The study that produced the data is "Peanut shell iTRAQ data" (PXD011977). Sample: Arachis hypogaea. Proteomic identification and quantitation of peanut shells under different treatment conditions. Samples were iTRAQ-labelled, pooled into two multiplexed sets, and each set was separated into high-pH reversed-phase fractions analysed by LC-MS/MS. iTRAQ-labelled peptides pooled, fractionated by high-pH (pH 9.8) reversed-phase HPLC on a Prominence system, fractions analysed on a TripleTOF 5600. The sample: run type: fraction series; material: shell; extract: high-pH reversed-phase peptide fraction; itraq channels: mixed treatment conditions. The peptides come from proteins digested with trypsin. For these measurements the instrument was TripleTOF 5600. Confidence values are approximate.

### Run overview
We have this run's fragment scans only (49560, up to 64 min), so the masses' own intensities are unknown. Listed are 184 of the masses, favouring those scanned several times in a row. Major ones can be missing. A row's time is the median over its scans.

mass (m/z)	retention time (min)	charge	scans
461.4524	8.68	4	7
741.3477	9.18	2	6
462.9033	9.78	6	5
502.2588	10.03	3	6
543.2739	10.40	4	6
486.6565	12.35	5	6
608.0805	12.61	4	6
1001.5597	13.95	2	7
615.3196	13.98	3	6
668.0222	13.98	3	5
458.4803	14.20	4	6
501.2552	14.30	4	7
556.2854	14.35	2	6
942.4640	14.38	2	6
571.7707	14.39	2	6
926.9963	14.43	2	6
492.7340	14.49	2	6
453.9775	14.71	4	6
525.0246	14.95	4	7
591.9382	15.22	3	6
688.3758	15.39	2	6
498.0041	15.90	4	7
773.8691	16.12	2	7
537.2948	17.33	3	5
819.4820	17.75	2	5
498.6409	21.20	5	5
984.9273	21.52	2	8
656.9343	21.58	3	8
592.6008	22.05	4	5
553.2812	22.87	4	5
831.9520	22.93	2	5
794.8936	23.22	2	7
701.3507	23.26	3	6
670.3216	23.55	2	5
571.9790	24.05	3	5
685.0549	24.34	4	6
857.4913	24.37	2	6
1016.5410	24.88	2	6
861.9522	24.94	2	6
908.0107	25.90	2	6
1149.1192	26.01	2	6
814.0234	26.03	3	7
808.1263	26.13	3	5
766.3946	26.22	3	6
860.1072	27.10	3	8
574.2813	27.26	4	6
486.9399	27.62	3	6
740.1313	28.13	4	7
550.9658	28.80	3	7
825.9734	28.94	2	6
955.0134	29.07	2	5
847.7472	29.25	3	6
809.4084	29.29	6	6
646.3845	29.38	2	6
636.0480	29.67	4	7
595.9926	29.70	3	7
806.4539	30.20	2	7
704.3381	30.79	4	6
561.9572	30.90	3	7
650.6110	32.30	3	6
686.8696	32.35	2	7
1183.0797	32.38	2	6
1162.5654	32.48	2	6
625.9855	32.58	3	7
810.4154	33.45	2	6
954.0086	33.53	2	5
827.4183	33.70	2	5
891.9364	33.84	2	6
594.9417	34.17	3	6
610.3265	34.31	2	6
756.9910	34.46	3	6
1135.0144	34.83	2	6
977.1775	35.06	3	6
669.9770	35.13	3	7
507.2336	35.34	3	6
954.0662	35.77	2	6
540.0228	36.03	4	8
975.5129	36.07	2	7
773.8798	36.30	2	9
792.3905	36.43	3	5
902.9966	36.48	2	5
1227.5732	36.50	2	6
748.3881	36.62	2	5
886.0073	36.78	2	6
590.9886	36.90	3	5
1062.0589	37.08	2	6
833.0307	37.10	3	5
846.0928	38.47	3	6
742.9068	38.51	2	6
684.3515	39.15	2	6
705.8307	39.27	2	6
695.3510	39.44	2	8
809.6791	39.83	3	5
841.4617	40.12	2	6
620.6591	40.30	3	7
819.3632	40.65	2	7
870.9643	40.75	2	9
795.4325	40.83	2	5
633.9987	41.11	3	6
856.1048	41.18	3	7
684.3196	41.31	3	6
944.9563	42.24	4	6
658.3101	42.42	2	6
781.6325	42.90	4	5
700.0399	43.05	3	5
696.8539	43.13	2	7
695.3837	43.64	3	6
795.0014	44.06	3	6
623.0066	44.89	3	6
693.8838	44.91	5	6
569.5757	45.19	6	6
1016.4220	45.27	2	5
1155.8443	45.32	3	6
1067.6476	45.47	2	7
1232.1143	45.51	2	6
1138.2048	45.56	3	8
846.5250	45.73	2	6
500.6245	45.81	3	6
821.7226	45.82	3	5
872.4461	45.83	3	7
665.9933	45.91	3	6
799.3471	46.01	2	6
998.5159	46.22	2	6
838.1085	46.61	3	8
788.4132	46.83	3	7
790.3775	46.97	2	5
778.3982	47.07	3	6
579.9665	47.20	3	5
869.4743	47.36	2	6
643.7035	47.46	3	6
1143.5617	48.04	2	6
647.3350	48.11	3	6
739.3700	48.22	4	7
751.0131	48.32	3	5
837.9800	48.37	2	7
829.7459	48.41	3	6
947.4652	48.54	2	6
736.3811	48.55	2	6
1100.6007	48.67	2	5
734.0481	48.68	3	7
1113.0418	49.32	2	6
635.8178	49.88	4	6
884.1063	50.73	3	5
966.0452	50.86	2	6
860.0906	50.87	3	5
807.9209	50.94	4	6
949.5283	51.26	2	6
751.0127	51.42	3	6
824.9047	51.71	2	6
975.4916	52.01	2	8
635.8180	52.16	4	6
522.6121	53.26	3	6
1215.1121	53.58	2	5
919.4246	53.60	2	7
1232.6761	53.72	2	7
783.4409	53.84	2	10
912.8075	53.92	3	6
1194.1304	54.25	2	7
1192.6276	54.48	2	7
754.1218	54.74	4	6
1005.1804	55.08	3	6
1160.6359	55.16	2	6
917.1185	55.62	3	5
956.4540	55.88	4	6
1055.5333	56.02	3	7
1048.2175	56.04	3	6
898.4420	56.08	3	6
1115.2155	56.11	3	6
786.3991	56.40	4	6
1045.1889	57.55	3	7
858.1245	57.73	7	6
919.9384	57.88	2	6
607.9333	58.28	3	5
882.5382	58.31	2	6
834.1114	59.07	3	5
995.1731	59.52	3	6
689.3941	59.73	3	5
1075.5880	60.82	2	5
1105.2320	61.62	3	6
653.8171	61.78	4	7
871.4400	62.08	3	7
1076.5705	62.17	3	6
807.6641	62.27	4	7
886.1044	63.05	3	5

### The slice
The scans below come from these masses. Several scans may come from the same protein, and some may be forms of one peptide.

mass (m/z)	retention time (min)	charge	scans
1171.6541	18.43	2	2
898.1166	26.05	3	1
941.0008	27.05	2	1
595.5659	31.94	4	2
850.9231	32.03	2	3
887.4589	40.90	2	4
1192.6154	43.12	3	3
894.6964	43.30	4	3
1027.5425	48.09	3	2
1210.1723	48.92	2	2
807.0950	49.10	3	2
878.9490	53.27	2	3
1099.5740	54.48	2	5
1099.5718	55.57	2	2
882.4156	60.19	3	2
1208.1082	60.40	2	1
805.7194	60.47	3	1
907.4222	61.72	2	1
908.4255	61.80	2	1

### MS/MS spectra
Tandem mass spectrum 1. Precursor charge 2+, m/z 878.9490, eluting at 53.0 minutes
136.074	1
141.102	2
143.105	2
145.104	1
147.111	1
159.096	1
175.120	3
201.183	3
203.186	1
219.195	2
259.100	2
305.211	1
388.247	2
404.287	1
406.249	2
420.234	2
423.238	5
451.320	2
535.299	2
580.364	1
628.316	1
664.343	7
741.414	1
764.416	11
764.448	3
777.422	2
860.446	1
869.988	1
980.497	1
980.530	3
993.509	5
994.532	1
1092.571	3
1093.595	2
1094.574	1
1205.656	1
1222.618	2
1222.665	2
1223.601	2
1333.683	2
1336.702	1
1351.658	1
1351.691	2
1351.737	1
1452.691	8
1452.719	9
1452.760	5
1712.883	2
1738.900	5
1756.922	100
Assignment: (+304.21)-TEEITDVLETFR (prob. 99%)
Identified fragments: y1 at 175.120 | intact tag at 305.211 | b1 at 406.249 | y3 at 423.238 | b2 at 535.299 | b3 at 664.343 | y6 at 764.416 | b4 at 777.422 | b5-H2O at 860.446 | precursor-H2O^2+ at 869.988 | y8 at 980.497 | b6 at 993.509 | b7 at 1092.571 | y9 at 1093.595 | b8 at 1205.656 | y10 at 1222.618 | y10 isotope at 1223.601 | y11-H2O at 1333.683 | y11 at 1351.658 | precursor at 1756.922

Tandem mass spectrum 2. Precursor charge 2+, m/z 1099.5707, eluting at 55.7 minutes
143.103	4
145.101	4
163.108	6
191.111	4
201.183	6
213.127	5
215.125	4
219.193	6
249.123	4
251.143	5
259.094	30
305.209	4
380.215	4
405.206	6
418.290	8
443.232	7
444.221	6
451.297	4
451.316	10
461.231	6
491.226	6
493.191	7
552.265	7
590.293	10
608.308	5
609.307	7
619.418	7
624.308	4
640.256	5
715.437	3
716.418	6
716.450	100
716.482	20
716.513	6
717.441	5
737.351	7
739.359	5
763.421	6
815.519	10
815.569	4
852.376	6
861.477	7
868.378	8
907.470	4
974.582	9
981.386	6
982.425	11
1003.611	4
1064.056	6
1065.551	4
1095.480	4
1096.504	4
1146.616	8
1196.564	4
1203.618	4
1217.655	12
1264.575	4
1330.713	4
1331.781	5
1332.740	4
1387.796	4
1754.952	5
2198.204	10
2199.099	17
Assignment: (+42.01)-AVFTFEDEITSTVPPAK(+304.21) (prob. 99%)
Identified fragments: b2 at 213.127 | intact tag at 305.209 | b4-H2O at 443.232 | y1 at 451.316 | b4 at 461.231 | int(TFED) at 493.191 | b5-H2O at 590.293 | b5 at 608.308 | y3 at 619.418 | y4 at 716.450 | b6 at 737.351 | y5 at 815.519 | b7 at 852.376 | b8 at 981.386 | y7 at 1003.611 | b11-H2O at 1264.575

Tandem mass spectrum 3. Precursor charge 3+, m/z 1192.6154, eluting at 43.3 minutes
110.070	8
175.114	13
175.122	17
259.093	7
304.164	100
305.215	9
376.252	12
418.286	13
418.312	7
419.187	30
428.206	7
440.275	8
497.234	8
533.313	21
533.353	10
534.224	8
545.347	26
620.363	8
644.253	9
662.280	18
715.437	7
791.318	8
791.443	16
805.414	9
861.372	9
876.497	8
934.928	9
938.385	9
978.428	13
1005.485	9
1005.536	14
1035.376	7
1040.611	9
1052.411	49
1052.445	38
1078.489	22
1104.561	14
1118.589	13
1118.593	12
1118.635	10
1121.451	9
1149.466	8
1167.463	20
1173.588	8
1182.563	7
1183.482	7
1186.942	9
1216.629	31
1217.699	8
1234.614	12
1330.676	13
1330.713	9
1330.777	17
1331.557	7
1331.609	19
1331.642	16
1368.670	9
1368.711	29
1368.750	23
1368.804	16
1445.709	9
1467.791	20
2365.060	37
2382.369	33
Assignment: (+304.21)-AESNVAELVIHNPGVEEDPAC(+57.02)GPLIDSVALR (prob. 90%)
Identified fragments: imm. H at 110.070 | y1 at 175.122 | intact tag at 305.215 | b1 at 376.252 | int(C(+57.02)GPL) at 428.206 | y5 at 545.347 | b12^2+ at 791.443 | b5 at 805.414 | b6 at 876.497 | b7 at 1005.536 | y10 at 1040.611 | b18^2+ at 1104.561 | b8 at 1118.593 | precursor-NH3^3+ at 1186.942 | b9 at 1217.699 | b10 at 1330.777 | y13 at 1368.711 | b11 at 1467.791

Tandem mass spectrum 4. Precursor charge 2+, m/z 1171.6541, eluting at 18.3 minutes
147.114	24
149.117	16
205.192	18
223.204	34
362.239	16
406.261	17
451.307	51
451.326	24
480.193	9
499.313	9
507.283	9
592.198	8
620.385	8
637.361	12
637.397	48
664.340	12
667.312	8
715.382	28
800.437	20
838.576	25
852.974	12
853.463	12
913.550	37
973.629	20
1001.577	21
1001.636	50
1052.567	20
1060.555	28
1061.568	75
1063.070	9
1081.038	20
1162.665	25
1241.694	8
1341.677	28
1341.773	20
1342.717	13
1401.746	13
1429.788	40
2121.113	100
Assignment: (+304.21)-TK(+304.21)YPESDIYWK(+304.21) (prob. 99%)
Identified fragments: b1 at 406.261 | y1 at 451.326 | y2-NH3 at 620.385 | y2 at 637.397 | b7^2+ at 715.382 | y3 at 800.437 | b2 at 838.576 | b9^2+ at 853.463 | y4 at 913.550 | a3 at 973.629 | b3 at 1001.636 | precursor-H2O^2+ at 1162.665 | y8 at 1341.677 | b7 at 1429.788

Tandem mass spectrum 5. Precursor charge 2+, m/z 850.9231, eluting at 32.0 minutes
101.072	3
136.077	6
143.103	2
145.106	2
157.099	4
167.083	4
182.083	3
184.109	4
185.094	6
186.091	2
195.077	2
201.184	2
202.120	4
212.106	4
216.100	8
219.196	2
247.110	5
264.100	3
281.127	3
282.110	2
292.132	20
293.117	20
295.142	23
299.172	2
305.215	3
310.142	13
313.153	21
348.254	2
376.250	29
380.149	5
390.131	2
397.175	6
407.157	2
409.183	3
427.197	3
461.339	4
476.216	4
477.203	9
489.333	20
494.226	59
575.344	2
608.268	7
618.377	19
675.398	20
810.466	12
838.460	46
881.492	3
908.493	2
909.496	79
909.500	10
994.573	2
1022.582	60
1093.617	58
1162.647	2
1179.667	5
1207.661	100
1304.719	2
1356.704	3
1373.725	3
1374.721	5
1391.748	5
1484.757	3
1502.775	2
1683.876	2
Assignment: (+304.21)-AIEGYALANPSQY (prob. 99%)
Identified fragments: imm. Q at 101.072 | imm. Y at 136.077 | int(PS-CO) at 157.099 | int(PS-H2O) at 167.083 | y1 at 182.083 | int(NP-CO) at 184.109 | int(PS) at 185.094 | int(AN) at 186.091 | int(NP) at 212.106 | int(SQ) at 216.100 | y2-H2O at 292.132 | y2-NH3 at 293.117 | int(PSQ-H2O) at 295.142 | int(LAN) at 299.172 | intact tag at 305.215 | y2 at 310.142 | int(PSQ) at 313.153 | a1 at 348.254 | b1 at 376.250 | y3-NH3 at 380.149 | y3 at 397.175 | int(NPSQ) at 427.197 | a2 at 461.339 | y4-H2O at 476.216 | y4-NH3 at 477.203 | b2 at 489.333 | y4 at 494.226 | y5 at 608.268 | b3 at 618.377 | b4 at 675.398 | a5 at 810.466 | b5 at 838.460 | a6 at 881.492 | b6 at 909.500 | b7 at 1022.582 | b8 at 1093.617 | a9 at 1179.667 | b9 at 1207.661 | b10 at 1304.719 | b11-H2O at 1373.725 | b11-NH3 at 1374.721 | b11 at 1391.748 | b12-NH3 at 1502.775

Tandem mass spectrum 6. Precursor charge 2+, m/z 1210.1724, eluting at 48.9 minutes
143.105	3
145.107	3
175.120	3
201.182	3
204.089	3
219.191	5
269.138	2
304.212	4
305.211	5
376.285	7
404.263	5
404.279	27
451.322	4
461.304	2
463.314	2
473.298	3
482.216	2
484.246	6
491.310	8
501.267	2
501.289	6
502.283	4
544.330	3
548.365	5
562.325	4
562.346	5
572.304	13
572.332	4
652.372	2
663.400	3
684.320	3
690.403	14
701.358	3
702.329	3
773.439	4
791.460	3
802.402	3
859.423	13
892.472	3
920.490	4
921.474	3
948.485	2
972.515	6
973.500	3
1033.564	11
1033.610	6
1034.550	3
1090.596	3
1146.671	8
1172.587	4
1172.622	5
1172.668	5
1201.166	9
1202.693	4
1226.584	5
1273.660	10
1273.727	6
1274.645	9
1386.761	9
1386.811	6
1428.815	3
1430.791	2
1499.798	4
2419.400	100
Assignment: (+304.21)-VSAQTELITSLLGTEAPTQR (prob. 99%)
Identified fragments: y1 at 175.120 | intact tag at 305.211 | a1 at 376.285 | b1 at 404.279 | a2 at 463.314 | b2-H2O at 473.298 | y4-NH3 at 484.246 | b2 at 491.310 | y4 at 501.267 | b3-H2O at 544.330 | b3 at 562.346 | y5 at 572.304 | y6-NH3 at 684.320 | b4 at 690.403 | y6 at 701.358 | b5-H2O at 773.439 | b5 at 791.460 | y7 at 802.402 | y8 at 859.423 | b6 at 920.490 | y9 at 972.515 | b7 at 1033.564 | b7 isotope at 1034.550 | b8 at 1146.671 | y11 at 1172.622 | precursor-H2O^2+ at 1201.166 | y12 at 1273.660 | y12 isotope at 1274.645 | y13 at 1386.761 | b11-NH3 at 1430.791 | y14 at 1499.798

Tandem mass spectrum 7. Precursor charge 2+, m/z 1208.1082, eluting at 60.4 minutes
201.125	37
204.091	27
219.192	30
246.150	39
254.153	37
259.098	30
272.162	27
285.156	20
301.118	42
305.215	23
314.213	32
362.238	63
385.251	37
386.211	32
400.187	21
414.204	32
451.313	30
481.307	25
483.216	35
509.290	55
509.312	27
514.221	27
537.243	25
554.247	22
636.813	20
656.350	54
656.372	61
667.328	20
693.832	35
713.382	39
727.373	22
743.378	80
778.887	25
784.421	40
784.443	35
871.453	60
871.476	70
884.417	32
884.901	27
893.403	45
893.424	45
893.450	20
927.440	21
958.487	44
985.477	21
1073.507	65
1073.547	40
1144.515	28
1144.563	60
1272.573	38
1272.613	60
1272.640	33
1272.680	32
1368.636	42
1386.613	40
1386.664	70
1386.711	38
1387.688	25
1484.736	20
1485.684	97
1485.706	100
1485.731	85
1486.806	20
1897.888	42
Assignment: (+304.21)-GFFGASSDAQNVANDIASLLN (prob. 99%)
Identified fragments: y2 at 246.150 | int(IAS-H2O) at 254.153 | int(IAS) at 272.162 | int(NVA) at 285.156 | int(AND) at 301.118 | intact tag at 305.215 | int(SLL) at 314.213 | b1 at 362.238 | int(IASL) at 385.251 | int(VAND) at 400.187 | int(ANDI) at 414.204 | a2 at 481.307 | b2 at 509.312 | b3 at 656.372 | b4 at 713.382 | y7-H2O at 727.373 | b5 at 784.421 | b6 at 871.453 | b7 at 958.487 | b8 at 1073.507 | b9 at 1144.563 | b10 at 1272.613 | b11-H2O at 1368.636 | b11 at 1386.664 | b11 isotope at 1387.688 | b12 at 1485.731

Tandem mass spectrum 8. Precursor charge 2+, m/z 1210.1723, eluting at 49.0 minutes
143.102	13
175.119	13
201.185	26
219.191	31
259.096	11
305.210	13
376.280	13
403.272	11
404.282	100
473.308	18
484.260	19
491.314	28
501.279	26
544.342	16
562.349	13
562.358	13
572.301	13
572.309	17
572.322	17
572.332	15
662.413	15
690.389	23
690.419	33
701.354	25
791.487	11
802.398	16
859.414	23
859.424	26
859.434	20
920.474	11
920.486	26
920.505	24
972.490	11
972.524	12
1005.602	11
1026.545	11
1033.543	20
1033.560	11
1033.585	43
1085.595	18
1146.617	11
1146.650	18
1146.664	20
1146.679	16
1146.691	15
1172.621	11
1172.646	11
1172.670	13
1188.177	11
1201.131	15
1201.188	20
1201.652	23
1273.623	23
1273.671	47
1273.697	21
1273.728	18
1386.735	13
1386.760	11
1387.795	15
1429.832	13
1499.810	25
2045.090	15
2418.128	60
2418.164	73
Same precursor as scan 6 and at about the same time. Shared peaks include scan 6's y5, y6, y7, y8, y9, y11, y12 and y13.
Assignment: (+304.21)-VSAQTELITSLLGTEAPTQR (prob. 99%)
Identified fragments: y1 at 175.119 | intact tag at 305.210 | a1 at 376.280 | b1 at 404.282 | b2-H2O at 473.308 | y4-NH3 at 484.260 | b2 at 491.314 | y4 at 501.279 | b3-H2O at 544.342 | b3 at 562.349 | y5 at 572.309 | a4 at 662.413 | b4 at 690.419 | y6 at 701.354 | y7 at 802.398 | y8 at 859.424 | y17-H2O^2+ at 920.486 | b6 at 920.505 | y9 at 972.524 | a7 at 1005.602 | b7 at 1033.585 | y10 at 1085.595 | b8 at 1146.664 | y11 at 1172.621 | precursor-H2O^2+ at 1201.188 | precursor-NH3^2+ at 1201.652 | y12 at 1273.671 | y13 at 1386.760 | b11-H2O at 1429.832

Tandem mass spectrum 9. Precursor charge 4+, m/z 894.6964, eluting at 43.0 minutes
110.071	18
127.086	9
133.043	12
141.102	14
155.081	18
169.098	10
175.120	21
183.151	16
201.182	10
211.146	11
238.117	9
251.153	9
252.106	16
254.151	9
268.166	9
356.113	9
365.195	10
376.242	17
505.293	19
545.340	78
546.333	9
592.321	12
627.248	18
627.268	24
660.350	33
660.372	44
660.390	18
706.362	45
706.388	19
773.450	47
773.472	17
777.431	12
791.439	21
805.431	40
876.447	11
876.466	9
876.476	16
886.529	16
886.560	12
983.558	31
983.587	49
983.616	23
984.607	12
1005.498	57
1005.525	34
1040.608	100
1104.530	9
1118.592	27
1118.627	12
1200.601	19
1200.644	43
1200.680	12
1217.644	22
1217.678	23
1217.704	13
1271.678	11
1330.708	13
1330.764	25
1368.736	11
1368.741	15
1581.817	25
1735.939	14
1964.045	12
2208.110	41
The same neutral mass as scan 3, in a different charge state and at about the same time. Recurring here: that scan's b8, b9, b10, b12^2+, y1, y5, y10 and y13.
Assignment: (+304.21)-AESNVAELVIHNPGVEEDPAC(+57.02)GPLIDSVALR (prob. 99%)
Identified fragments: imm. H at 110.071 | int(PG-CO) at 127.086 | imm. C(cam) at 133.043 | int(PA-CO) at 141.102 | int(PG) at 155.081 | int(PA) at 169.098 | y1 at 175.120 | int(PL-CO) at 183.151 | int(PL) at 211.146 | int(IH) at 251.153 | int(HN) at 252.106 | int(PGV) at 254.151 | int(GPL) at 268.166 | int(IHN) at 365.195 | b1 at 376.242 | b2 at 505.293 | y5 at 545.340 | b3 at 592.321 | int(PGVEED) at 627.268 | y6 at 660.372 | b4 at 706.362 | y7 at 773.450 | a5 at 777.431 | b12^2+ at 791.439 | b5 at 805.431 | b6 at 876.476 | y8 at 886.529 | y9 at 983.587 | y9 isotope at 984.607 | b7 at 1005.525 | y10 at 1040.608 | b18^2+ at 1104.530 | b8 at 1118.592 | y11 at 1200.644 | b9 at 1217.678 | y12 at 1271.678 | b10 at 1330.764 | y13 at 1368.736 | b12 at 1581.817 | b14 at 1735.939 | b16 at 1964.045 | b18 at 2208.110

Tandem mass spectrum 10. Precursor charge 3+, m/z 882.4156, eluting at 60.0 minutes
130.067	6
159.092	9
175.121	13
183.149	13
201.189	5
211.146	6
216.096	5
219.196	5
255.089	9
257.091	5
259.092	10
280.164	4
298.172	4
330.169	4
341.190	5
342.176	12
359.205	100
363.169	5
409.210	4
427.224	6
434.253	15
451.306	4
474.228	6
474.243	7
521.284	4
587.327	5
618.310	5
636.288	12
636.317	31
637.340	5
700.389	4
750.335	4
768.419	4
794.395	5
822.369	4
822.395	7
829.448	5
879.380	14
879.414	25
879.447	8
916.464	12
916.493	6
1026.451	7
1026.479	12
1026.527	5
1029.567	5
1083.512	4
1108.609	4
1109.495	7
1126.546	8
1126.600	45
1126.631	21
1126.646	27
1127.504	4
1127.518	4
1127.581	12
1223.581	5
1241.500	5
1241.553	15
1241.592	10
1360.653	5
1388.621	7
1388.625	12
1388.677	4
Assignment: (+304.21)-ESDWGFTNFMPLSELLDPSR (prob. 99%)
Identified fragments: imm. W at 159.092 | y1 at 175.121 | int(PL-CO) at 183.149 | int(PL) at 211.146 | int(TN) at 216.096 | int(PLS-H2O) at 280.164 | int(PLS) at 298.172 | int(LSE) at 330.169 | y3-H2O at 341.190 | y3-NH3 at 342.176 | y3 at 359.205 | int(FTN) at 363.169 | int(PLSE) at 427.224 | b1 at 434.253 | y4 at 474.228 | b2 at 521.284 | y5 at 587.327 | b3-H2O at 618.310 | b3 at 636.317 | y6 at 700.389 | a4 at 794.395 | b4 at 822.395 | y7 at 829.448 | b5 at 879.414 | y8 at 916.464 | b6 at 1026.479 | y9 at 1029.567 | y10-H2O at 1108.609 | b7-H2O at 1109.495 | y10 at 1126.600 | b7 at 1127.518 | b8-H2O at 1223.581 | b8 at 1241.592 | a9 at 1360.653 | b9 at 1388.625

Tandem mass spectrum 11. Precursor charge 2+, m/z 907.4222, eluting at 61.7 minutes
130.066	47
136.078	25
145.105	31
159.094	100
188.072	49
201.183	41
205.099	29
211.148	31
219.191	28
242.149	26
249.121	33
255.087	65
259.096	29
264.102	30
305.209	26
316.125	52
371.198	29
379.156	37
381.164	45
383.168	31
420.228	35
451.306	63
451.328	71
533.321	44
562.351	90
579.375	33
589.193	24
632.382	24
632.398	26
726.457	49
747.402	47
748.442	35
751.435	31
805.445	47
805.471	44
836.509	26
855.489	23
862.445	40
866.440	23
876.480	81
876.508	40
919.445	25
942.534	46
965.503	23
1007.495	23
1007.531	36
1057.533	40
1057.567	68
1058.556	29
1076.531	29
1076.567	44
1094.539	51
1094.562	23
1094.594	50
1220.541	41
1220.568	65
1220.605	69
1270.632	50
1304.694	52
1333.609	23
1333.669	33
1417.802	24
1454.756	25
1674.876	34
Assignment: (+304.21)-DLVDDGWDIFEW (prob. 99%)
Identified fragments: imm. W at 159.094 | y1 at 205.099 | intact tag at 305.209 | y2-H2O at 316.125 | b1 at 420.228 | b2 at 533.321 | b3 at 632.398 | b4 at 747.402 | b5 at 862.445 | b6 at 919.445 | b8 at 1220.568 | b9 at 1333.669

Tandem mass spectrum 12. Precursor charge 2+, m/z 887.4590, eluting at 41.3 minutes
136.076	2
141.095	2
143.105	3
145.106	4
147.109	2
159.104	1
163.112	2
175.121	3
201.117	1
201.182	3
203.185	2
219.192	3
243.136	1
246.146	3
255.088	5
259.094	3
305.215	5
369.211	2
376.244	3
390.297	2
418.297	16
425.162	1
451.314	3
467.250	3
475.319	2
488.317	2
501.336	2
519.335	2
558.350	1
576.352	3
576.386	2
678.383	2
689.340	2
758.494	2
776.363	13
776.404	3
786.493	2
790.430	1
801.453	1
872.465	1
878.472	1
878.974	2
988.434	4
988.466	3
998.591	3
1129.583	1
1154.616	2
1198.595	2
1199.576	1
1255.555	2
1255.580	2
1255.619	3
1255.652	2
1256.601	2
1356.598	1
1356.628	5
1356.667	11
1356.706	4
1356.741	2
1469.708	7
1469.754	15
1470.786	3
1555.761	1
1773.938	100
Assignment: (+304.21)-LTGPIPDSFGYFR (prob. 99%)
Identified fragments: imm. Y at 136.076 | y1 at 175.121 | intact tag at 305.215 | int(TGPI) at 369.211 | a1 at 390.297 | b1 at 418.297 | b2-H2O at 501.336 | b2 at 519.335 | b3-H2O at 558.350 | b3 at 576.352 | y5 at 689.340 | y6 at 776.363 | b5 at 786.493 | precursor-H2O^2+ at 878.472 | precursor-NH3^2+ at 878.974 | y8 at 988.466 | b7 at 998.591 | y10 at 1198.595 | y11 at 1255.619 | y11 isotope at 1256.601 | y12 at 1356.667 | precursor at 1773.938

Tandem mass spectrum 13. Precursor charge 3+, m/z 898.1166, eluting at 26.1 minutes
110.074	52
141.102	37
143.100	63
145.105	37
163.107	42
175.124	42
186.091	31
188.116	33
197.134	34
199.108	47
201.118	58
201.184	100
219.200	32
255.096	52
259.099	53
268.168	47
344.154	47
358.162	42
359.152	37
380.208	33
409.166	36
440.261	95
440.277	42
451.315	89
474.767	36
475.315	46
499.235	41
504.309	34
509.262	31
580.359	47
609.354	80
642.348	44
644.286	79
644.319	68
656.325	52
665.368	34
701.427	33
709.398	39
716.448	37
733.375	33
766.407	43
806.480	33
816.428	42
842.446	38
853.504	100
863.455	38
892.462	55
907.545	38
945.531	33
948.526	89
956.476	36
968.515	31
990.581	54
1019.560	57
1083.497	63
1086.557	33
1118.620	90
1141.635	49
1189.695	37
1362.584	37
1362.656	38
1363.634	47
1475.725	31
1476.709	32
Assignment: (+304.21)-GILQHHQVIAEFEEIPEENR (prob. 99%)
Identified fragments: imm. H at 110.074 | y1 at 175.124 | b2 at 475.315 | y8-H2O^2+ at 499.235 | b8^2+ at 609.354 | y5 at 644.286 | b10^2+ at 701.427 | b4 at 716.448 | b5 at 853.504 | precursor-NH3^3+ at 892.462 | b14^2+ at 968.515 | b6 at 990.581 | b7 at 1118.620 | y11 at 1362.584 | y12 at 1475.725 | y12 isotope at 1476.709

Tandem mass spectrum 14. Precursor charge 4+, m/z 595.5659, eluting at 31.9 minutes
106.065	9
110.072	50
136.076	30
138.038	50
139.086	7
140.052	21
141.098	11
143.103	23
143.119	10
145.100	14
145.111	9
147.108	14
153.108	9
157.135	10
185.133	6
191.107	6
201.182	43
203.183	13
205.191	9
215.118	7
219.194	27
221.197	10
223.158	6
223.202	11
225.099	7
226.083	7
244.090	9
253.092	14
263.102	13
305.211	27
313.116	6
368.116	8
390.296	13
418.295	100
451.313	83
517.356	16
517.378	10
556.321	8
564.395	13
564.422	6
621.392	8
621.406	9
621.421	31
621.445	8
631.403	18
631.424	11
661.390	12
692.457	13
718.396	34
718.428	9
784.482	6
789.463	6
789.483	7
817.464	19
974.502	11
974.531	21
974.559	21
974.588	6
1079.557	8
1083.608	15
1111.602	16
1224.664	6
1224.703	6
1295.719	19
Assignment: (+304.21)-IQDGVFDVSNESYGIK(+304.21) (prob. 99%)
Identified fragments: imm. Y at 136.076 | intact tag at 305.211 | a1 at 390.296 | b1 at 418.295 | y1 at 451.313 | y2 at 564.395 | y3 at 621.421 | b4 at 718.396 | y4 at 784.482 | a5 at 789.463 | b5 at 817.464 | b7 at 1079.557

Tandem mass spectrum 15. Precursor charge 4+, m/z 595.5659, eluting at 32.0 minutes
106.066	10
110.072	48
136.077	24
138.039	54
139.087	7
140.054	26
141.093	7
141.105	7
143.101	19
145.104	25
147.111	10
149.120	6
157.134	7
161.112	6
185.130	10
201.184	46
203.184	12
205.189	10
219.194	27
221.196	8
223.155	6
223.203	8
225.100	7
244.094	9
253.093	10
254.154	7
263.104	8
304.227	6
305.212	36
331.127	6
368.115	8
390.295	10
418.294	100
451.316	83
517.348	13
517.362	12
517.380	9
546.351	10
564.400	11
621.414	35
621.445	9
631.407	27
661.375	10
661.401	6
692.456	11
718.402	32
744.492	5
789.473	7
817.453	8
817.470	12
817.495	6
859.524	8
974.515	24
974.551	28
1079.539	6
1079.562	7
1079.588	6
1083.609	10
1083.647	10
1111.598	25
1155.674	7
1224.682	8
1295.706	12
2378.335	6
The same precursor as scan 14 and at about the same time. Recurring here: that scan's b1, b4, b5, b7, y1, y2 and y3.
Assignment: (+304.21)-IQDGVFDVSNESYGIK(+304.21) (prob. 99%)
Identified fragments: imm. Y at 136.077 | intact tag at 305.212 | int(SNE) at 331.127 | a1 at 390.295 | b1 at 418.294 | y1 at 451.316 | b2 at 546.351 | y2 at 564.400 | y3 at 621.414 | b3 at 661.375 | b4 at 718.402 | a5 at 789.473 | b5 at 817.470 | b7 at 1079.562

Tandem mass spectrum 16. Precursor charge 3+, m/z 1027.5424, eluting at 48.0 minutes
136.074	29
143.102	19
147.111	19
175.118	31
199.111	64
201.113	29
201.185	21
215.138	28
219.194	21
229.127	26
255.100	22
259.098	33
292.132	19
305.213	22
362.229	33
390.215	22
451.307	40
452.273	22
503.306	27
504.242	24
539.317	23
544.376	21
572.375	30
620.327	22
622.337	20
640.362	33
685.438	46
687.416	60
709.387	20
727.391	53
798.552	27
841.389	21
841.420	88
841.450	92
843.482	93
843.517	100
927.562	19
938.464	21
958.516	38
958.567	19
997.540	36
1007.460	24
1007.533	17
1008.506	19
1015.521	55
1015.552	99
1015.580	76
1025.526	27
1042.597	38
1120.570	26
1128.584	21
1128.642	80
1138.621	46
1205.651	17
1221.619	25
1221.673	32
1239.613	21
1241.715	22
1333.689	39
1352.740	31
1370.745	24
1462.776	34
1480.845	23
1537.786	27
Assignment: (+304.21)-FSTSNPSITLQGSSEILGNGVLALTNR (prob. 99%)
Identified fragments: y1 at 175.118 | intact tag at 305.213 | y3 at 390.215 | b1 at 452.273 | y4 at 503.306 | b2 at 539.317 | b3-H2O at 622.337 | b3 at 640.362 | y6 at 687.416 | b4-H2O at 709.387 | b4 at 727.391 | b5 at 841.450 | y8 at 843.517 | b6 at 938.464 | y10-NH3 at 997.540 | b7-H2O at 1007.533 | b7-NH3 at 1008.506 | b7 at 1025.526 | b8-H2O at 1120.570 | b8 at 1138.621 | b9-H2O at 1221.619 | b9 at 1239.613 | b10 at 1352.740 | b11-H2O at 1462.776 | b11 at 1480.845 | b12 at 1537.786

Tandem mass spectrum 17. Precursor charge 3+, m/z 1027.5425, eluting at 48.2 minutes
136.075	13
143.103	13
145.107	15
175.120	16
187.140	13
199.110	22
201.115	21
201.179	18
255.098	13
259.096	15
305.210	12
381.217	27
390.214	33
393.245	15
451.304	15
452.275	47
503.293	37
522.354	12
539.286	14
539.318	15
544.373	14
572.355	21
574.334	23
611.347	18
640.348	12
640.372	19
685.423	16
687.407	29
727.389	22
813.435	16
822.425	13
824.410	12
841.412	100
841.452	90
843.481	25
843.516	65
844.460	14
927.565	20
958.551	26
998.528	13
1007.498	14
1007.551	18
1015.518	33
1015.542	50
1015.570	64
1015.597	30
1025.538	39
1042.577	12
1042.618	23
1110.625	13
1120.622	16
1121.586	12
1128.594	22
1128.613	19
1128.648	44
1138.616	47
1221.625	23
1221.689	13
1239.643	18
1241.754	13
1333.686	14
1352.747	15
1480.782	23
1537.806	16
Same precursor as scan 16 and at about the same time. Recurring here: scan 16's b8, b10, b12, y1, y3, y4, y6 and y8.
Assignment: (+304.21)-FSTSNPSITLQGSSEILGNGVLALTNR (prob. 99%)
Identified fragments: y1 at 175.120 | intact tag at 305.210 | y3 at 390.214 | b1 at 452.275 | y4 at 503.293 | b2 at 539.318 | y5 at 574.334 | b3 at 640.372 | y13^2+ at 685.423 | y6 at 687.407 | b4 at 727.389 | a5 at 813.435 | b5-NH3 at 824.410 | b5 at 841.452 | y8 at 843.516 | b7-H2O at 1007.498 | b7 at 1025.538 | y11-NH3 at 1110.625 | y22^2+ at 1120.622 | b8-NH3 at 1121.586 | b8 at 1138.616 | b9-H2O at 1221.625 | b9 at 1239.643 | b10 at 1352.747 | b11 at 1480.782 | b12 at 1537.806

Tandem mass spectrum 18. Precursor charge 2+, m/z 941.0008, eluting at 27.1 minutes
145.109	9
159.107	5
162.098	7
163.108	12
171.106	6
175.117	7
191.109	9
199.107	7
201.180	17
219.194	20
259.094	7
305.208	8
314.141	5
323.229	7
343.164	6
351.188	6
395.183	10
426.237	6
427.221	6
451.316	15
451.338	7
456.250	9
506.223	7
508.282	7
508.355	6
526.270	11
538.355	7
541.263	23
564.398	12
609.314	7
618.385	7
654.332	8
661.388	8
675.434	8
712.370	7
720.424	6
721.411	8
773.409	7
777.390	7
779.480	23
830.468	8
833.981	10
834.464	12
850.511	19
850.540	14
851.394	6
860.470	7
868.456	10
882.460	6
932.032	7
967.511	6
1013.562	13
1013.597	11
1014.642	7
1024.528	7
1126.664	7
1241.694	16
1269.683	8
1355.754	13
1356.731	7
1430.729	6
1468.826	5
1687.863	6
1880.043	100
Assignment: VDPTLNDLYASQLK(+304.21) (prob. 99%)
Identified fragments: intact tag at 305.208 | int(LND) at 343.164 | b4-H2O at 395.183 | int(PTLN) at 426.237 | int(DPTL) at 427.221 | y1 at 451.316 | int(LNDL) at 456.250 | int(NDLY) at 506.223 | b5-H2O at 508.282 | b5 at 526.270 | int(PTLND) at 541.263 | y2 at 564.398 | y3-NH3 at 675.434 | y4 at 779.480 | y12^2+ at 833.981 | y5 at 850.540 | b8-NH3 at 851.394 | b8 at 868.456 | y13-H2O^2+ at 882.460 | precursor-H2O^2+ at 932.032 | y6 at 1013.597 | y7 at 1126.664 | y8 at 1241.694 | y9 at 1355.754 | b13 at 1430.729 | y10 at 1468.826

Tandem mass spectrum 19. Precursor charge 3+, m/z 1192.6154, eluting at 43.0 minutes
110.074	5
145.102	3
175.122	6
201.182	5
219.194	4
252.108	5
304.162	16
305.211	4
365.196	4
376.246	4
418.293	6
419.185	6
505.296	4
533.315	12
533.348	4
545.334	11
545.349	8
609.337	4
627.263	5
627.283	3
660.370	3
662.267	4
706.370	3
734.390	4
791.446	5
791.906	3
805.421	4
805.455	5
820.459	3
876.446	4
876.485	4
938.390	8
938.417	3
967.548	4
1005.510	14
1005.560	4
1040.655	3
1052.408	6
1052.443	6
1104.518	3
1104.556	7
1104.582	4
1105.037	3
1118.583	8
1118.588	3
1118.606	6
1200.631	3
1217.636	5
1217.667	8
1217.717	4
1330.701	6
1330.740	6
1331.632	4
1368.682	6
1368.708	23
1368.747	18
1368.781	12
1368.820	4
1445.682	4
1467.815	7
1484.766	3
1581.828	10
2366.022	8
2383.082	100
Same precursor as scan 3 and at about the same time. The peaks in common include that scan's b5, b6, b8, b11, b12^2+, b18^2+, y1 and y5.
Assignment: (+304.21)-AESNVAELVIHNPGVEEDPAC(+57.02)GPLIDSVALR (prob. 99%)
Identified fragments: imm. H at 110.074 | y1 at 175.122 | intact tag at 305.211 | int(IHN) at 365.196 | b1 at 376.246 | b2 at 505.296 | y5 at 545.334 | int(PGVEED) at 627.263 | y6 at 660.370 | b4 at 706.370 | b11^2+ at 734.390 | b12^2+ at 791.446 | b5 at 805.421 | b6 at 876.485 | b7 at 1005.510 | b18^2+ at 1104.556 | b8 at 1118.606 | y11 at 1200.631 | b9 at 1217.667 | b10 at 1330.740 | y13 at 1368.747 | b11 at 1467.815 | b12 at 1581.828

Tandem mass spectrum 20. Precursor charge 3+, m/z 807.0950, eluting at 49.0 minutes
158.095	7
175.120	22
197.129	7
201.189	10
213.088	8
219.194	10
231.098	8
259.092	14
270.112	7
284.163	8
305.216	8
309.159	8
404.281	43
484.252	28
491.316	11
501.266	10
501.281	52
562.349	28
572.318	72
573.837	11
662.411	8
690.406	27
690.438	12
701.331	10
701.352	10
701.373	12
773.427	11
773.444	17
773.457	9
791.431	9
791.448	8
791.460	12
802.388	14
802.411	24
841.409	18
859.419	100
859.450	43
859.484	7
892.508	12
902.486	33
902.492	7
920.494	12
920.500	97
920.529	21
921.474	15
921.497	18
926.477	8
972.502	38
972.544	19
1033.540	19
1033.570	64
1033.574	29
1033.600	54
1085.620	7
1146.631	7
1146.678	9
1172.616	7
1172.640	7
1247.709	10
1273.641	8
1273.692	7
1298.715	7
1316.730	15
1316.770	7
Same neutral mass as scan 8, at another charge and at about the same time. The peaks in common include that scan's y4, y5, y6, y7, y8, y9, y11 and y12.
Assignment: (+304.21)-VSAQTELITSLLGTEAPTQR (prob. 99%)
Identified fragments: y1-NH3 at 158.095 | y1 at 175.120 | int(TE-H2O) at 213.088 | int(TE) at 231.098 | intact tag at 305.216 | b1 at 404.281 | y4-NH3 at 484.252 | b2 at 491.316 | y4 at 501.281 | b3 at 562.349 | y5 at 572.318 | a4 at 662.411 | b4 at 690.406 | y6 at 701.352 | b5-H2O at 773.444 | b5 at 791.460 | y7 at 802.411 | y8-H2O at 841.409 | y8 at 859.419 | a6 at 892.508 | b6-H2O at 902.486 | y17-H2O^2+ at 920.494 | b6 at 920.500 | b6 isotope at 921.497 | y9 at 972.502 | b7 at 1033.574 | y10 at 1085.620 | b8 at 1146.678 | y11 at 1172.616 | b9 at 1247.709 | y12 at 1273.692 | b10-H2O at 1316.730

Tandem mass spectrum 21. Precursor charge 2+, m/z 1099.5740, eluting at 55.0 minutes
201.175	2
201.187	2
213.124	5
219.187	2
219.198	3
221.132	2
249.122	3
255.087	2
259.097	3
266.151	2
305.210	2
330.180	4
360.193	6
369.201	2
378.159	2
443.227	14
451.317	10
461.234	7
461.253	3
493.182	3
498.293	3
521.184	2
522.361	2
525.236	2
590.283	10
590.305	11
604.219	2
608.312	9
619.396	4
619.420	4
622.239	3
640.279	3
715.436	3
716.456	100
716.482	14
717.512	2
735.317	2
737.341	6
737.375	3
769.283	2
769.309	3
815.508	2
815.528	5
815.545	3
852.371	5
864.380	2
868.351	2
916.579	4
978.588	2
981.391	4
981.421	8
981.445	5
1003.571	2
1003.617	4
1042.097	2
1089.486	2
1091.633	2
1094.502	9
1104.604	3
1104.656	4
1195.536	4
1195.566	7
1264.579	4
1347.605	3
Same precursor as scan 2. The peaks in common include scan 2's b4, b5, b6, b7, y1, y4, y5 and y7.
Assignment: (+42.01)-AVFTFEDEITSTVPPAK(+304.21) (prob. 99%)
Identified fragments: b2 at 213.124 | int(FT-CO) at 221.132 | int(FT) at 249.122 | int(PPA) at 266.151 | intact tag at 305.210 | b3 at 360.193 | int(TFE) at 378.159 | b4-H2O at 443.227 | y1 at 451.317 | b4 at 461.234 | int(FEDE) at 521.184 | y2 at 522.361 | int(FTFE) at 525.236 | b5-H2O at 590.305 | b5 at 608.312 | y3 at 619.396 | y4 at 716.456 | b6 at 737.341 | y5 at 815.528 | b7 at 852.371 | y6 at 916.579 | b8 at 981.421 | y7 at 1003.617 | b9 at 1094.502 | y8 at 1104.656 | b10 at 1195.566 | b11-H2O at 1264.579

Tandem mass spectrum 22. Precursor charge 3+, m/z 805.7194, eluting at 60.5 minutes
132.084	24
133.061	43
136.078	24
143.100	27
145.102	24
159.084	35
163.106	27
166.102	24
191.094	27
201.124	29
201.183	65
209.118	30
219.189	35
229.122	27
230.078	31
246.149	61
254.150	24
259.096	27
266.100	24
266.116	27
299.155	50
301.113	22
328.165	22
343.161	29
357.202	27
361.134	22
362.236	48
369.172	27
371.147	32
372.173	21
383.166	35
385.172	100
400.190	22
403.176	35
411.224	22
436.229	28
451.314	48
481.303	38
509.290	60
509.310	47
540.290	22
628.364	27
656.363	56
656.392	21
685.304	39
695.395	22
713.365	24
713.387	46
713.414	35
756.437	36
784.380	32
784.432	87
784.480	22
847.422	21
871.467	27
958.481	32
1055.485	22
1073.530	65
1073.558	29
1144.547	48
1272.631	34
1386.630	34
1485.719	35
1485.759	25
Same neutral mass as scan 7, at another charge and at about the same time. Recurring here: scan 7's b5, b6, b7, b8, b9, b10, b12 and y2.
Assignment: (+304.21)-GFFGASSDAQNVANDIASLLN (prob. 99%)
Identified fragments: y1 at 133.061 | y2-NH3 at 229.122 | y2 at 246.149 | int(AND) at 301.113 | int(NDI) at 343.161 | int(ASSD) at 361.134 | b1 at 362.236 | int(VAND) at 400.190 | a2 at 481.303 | b2 at 509.310 | a3 at 628.364 | b3 at 656.363 | b4-H2O at 695.395 | b4 at 713.387 | a5 at 756.437 | b5 at 784.432 | b6 at 871.467 | b7 at 958.481 | b8-H2O at 1055.485 | b8 at 1073.530 | b9 at 1144.547 | b10 at 1272.631 | b11 at 1386.630 | b12 at 1485.719

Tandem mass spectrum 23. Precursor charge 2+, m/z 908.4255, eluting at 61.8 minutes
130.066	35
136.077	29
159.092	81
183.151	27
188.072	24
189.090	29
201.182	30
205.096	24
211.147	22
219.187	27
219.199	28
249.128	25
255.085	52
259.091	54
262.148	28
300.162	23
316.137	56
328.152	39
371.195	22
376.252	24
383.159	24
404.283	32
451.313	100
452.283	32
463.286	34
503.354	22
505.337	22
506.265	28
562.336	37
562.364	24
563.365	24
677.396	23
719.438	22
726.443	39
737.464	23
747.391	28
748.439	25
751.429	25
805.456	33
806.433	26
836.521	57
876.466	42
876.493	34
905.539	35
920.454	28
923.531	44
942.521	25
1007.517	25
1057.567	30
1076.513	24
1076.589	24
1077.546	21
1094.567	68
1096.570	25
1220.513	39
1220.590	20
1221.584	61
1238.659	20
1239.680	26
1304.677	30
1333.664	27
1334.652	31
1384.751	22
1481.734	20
Assignment: (+304.21)-DLVDDGWDIFEW with an M+2 precursor (prob. 80%) / something else (prob. 20%)
Identified fragments: imm. W at 159.092 | y1 at 205.096 | y2-H2O at 316.137 | a2 at 505.337 | b4 at 747.391 | b8 at 1220.590 | b8 isotope at 1221.584 | b9 at 1333.664 | b9 isotope at 1334.652

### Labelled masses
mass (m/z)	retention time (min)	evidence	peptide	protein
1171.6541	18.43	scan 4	(+304.21)-TK(+304.21)YPESDIYWK(+304.21)	Sucrose synthase (A0A445EPP4)
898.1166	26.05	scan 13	(+304.21)-GILQHHQVIAEFEEIPEENR	Sucrose synthase (A0A445EPP4)
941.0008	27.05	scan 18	VDPTLNDLYASQLK(+304.21)	Peroxidase (A0A444ZAI4)
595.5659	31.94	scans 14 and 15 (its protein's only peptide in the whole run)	(+304.21)-IQDGVFDVSNESYGIK(+304.21)	Ras-related protein RABB1c (A0A445DJI2) (rests on one peptide)
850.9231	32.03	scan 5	(+304.21)-AIEGYALANPSQY	Bet v I/Major latex protein domain-containing protein (A0A445AWT1)
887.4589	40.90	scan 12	(+304.21)-LTGPIPDSFGYFR	Leucine-rich repeat-containing N-terminal plant-type domain-containing protein (A0A444YHE1)
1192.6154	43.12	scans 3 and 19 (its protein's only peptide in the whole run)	(+304.21)-AESNVAELVIHNPGVEEDPAC(+57.02)GPLIDSVALR	DUF642 domain-containing protein (A0A445CVZ8) (rests on one peptide)
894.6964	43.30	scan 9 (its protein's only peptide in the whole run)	(+304.21)-AESNVAELVIHNPGVEEDPAC(+57.02)GPLIDSVALR	DUF642 domain-containing protein (A0A445CVZ8) (rests on one peptide)
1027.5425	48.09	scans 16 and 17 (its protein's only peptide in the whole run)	(+304.21)-FSTSNPSITLQGSSEILGNGVLALTNR	Bark agglutinin (A0A444XRS0) (rests on one peptide)
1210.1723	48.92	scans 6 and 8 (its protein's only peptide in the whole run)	(+304.21)-VSAQTELITSLLGTEAPTQR	Inositol-1-monophosphatase (A0A445EKY2) (rests on one peptide)
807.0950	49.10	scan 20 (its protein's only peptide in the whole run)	(+304.21)-VSAQTELITSLLGTEAPTQR	Inositol-1-monophosphatase (A0A445EKY2) (rests on one peptide)
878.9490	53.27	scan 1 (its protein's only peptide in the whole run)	(+304.21)-TEEITDVLETFR	PEPC3 (rests on one peptide)
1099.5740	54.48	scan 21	(+42.01)-AVFTFEDEITSTVPPAK(+304.21)	Bet v I/Major latex protein domain-containing protein (A0A445AWT1)
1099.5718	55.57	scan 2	(+42.01)-AVFTFEDEITSTVPPAK(+304.21)	Bet v I/Major latex protein domain-containing protein (A0A445AWT1)
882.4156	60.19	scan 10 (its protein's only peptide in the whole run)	(+304.21)-ESDWGFTNFMPLSELLDPSR	Glycerol-3-phosphate acyltransferase RAM2 (A0A444XR76) (rests on one peptide)
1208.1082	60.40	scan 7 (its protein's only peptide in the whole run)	(+304.21)-GFFGASSDAQNVANDIASLLN	Flavin-containing monooxygenase (A0A444YI16) (rests on one peptide)
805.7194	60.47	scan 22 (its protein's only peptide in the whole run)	(+304.21)-GFFGASSDAQNVANDIASLLN	Flavin-containing monooxygenase (A0A444YI16) (rests on one peptide)
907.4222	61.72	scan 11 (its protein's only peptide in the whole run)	(+304.21)-DLVDDGWDIFEW	CUE domain-containing protein (A0A445E8X2) (rests on one peptide)
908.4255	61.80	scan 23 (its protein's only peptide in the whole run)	(+304.21)-DLVDDGWDIFEW with an M+2 precursor (uncertain)	CUE domain-containing protein (A0A445E8X2), if the peptide is right (rests on one peptide)

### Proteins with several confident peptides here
- Scans 2, 5 and 21: 2 peptides of Bet v I/Major latex protein domain-containing protein (Ahy_B01g055598, A0A445AWT1). These scans cover residues 2-18 and 271-283 of its 283 residues.
- Scans 4 and 13: 2 peptides of Sucrose synthase (Ahy_A01g001757, A0A445EPP4). These scans cover residues 40-59 and 441-451 of its 806 residues.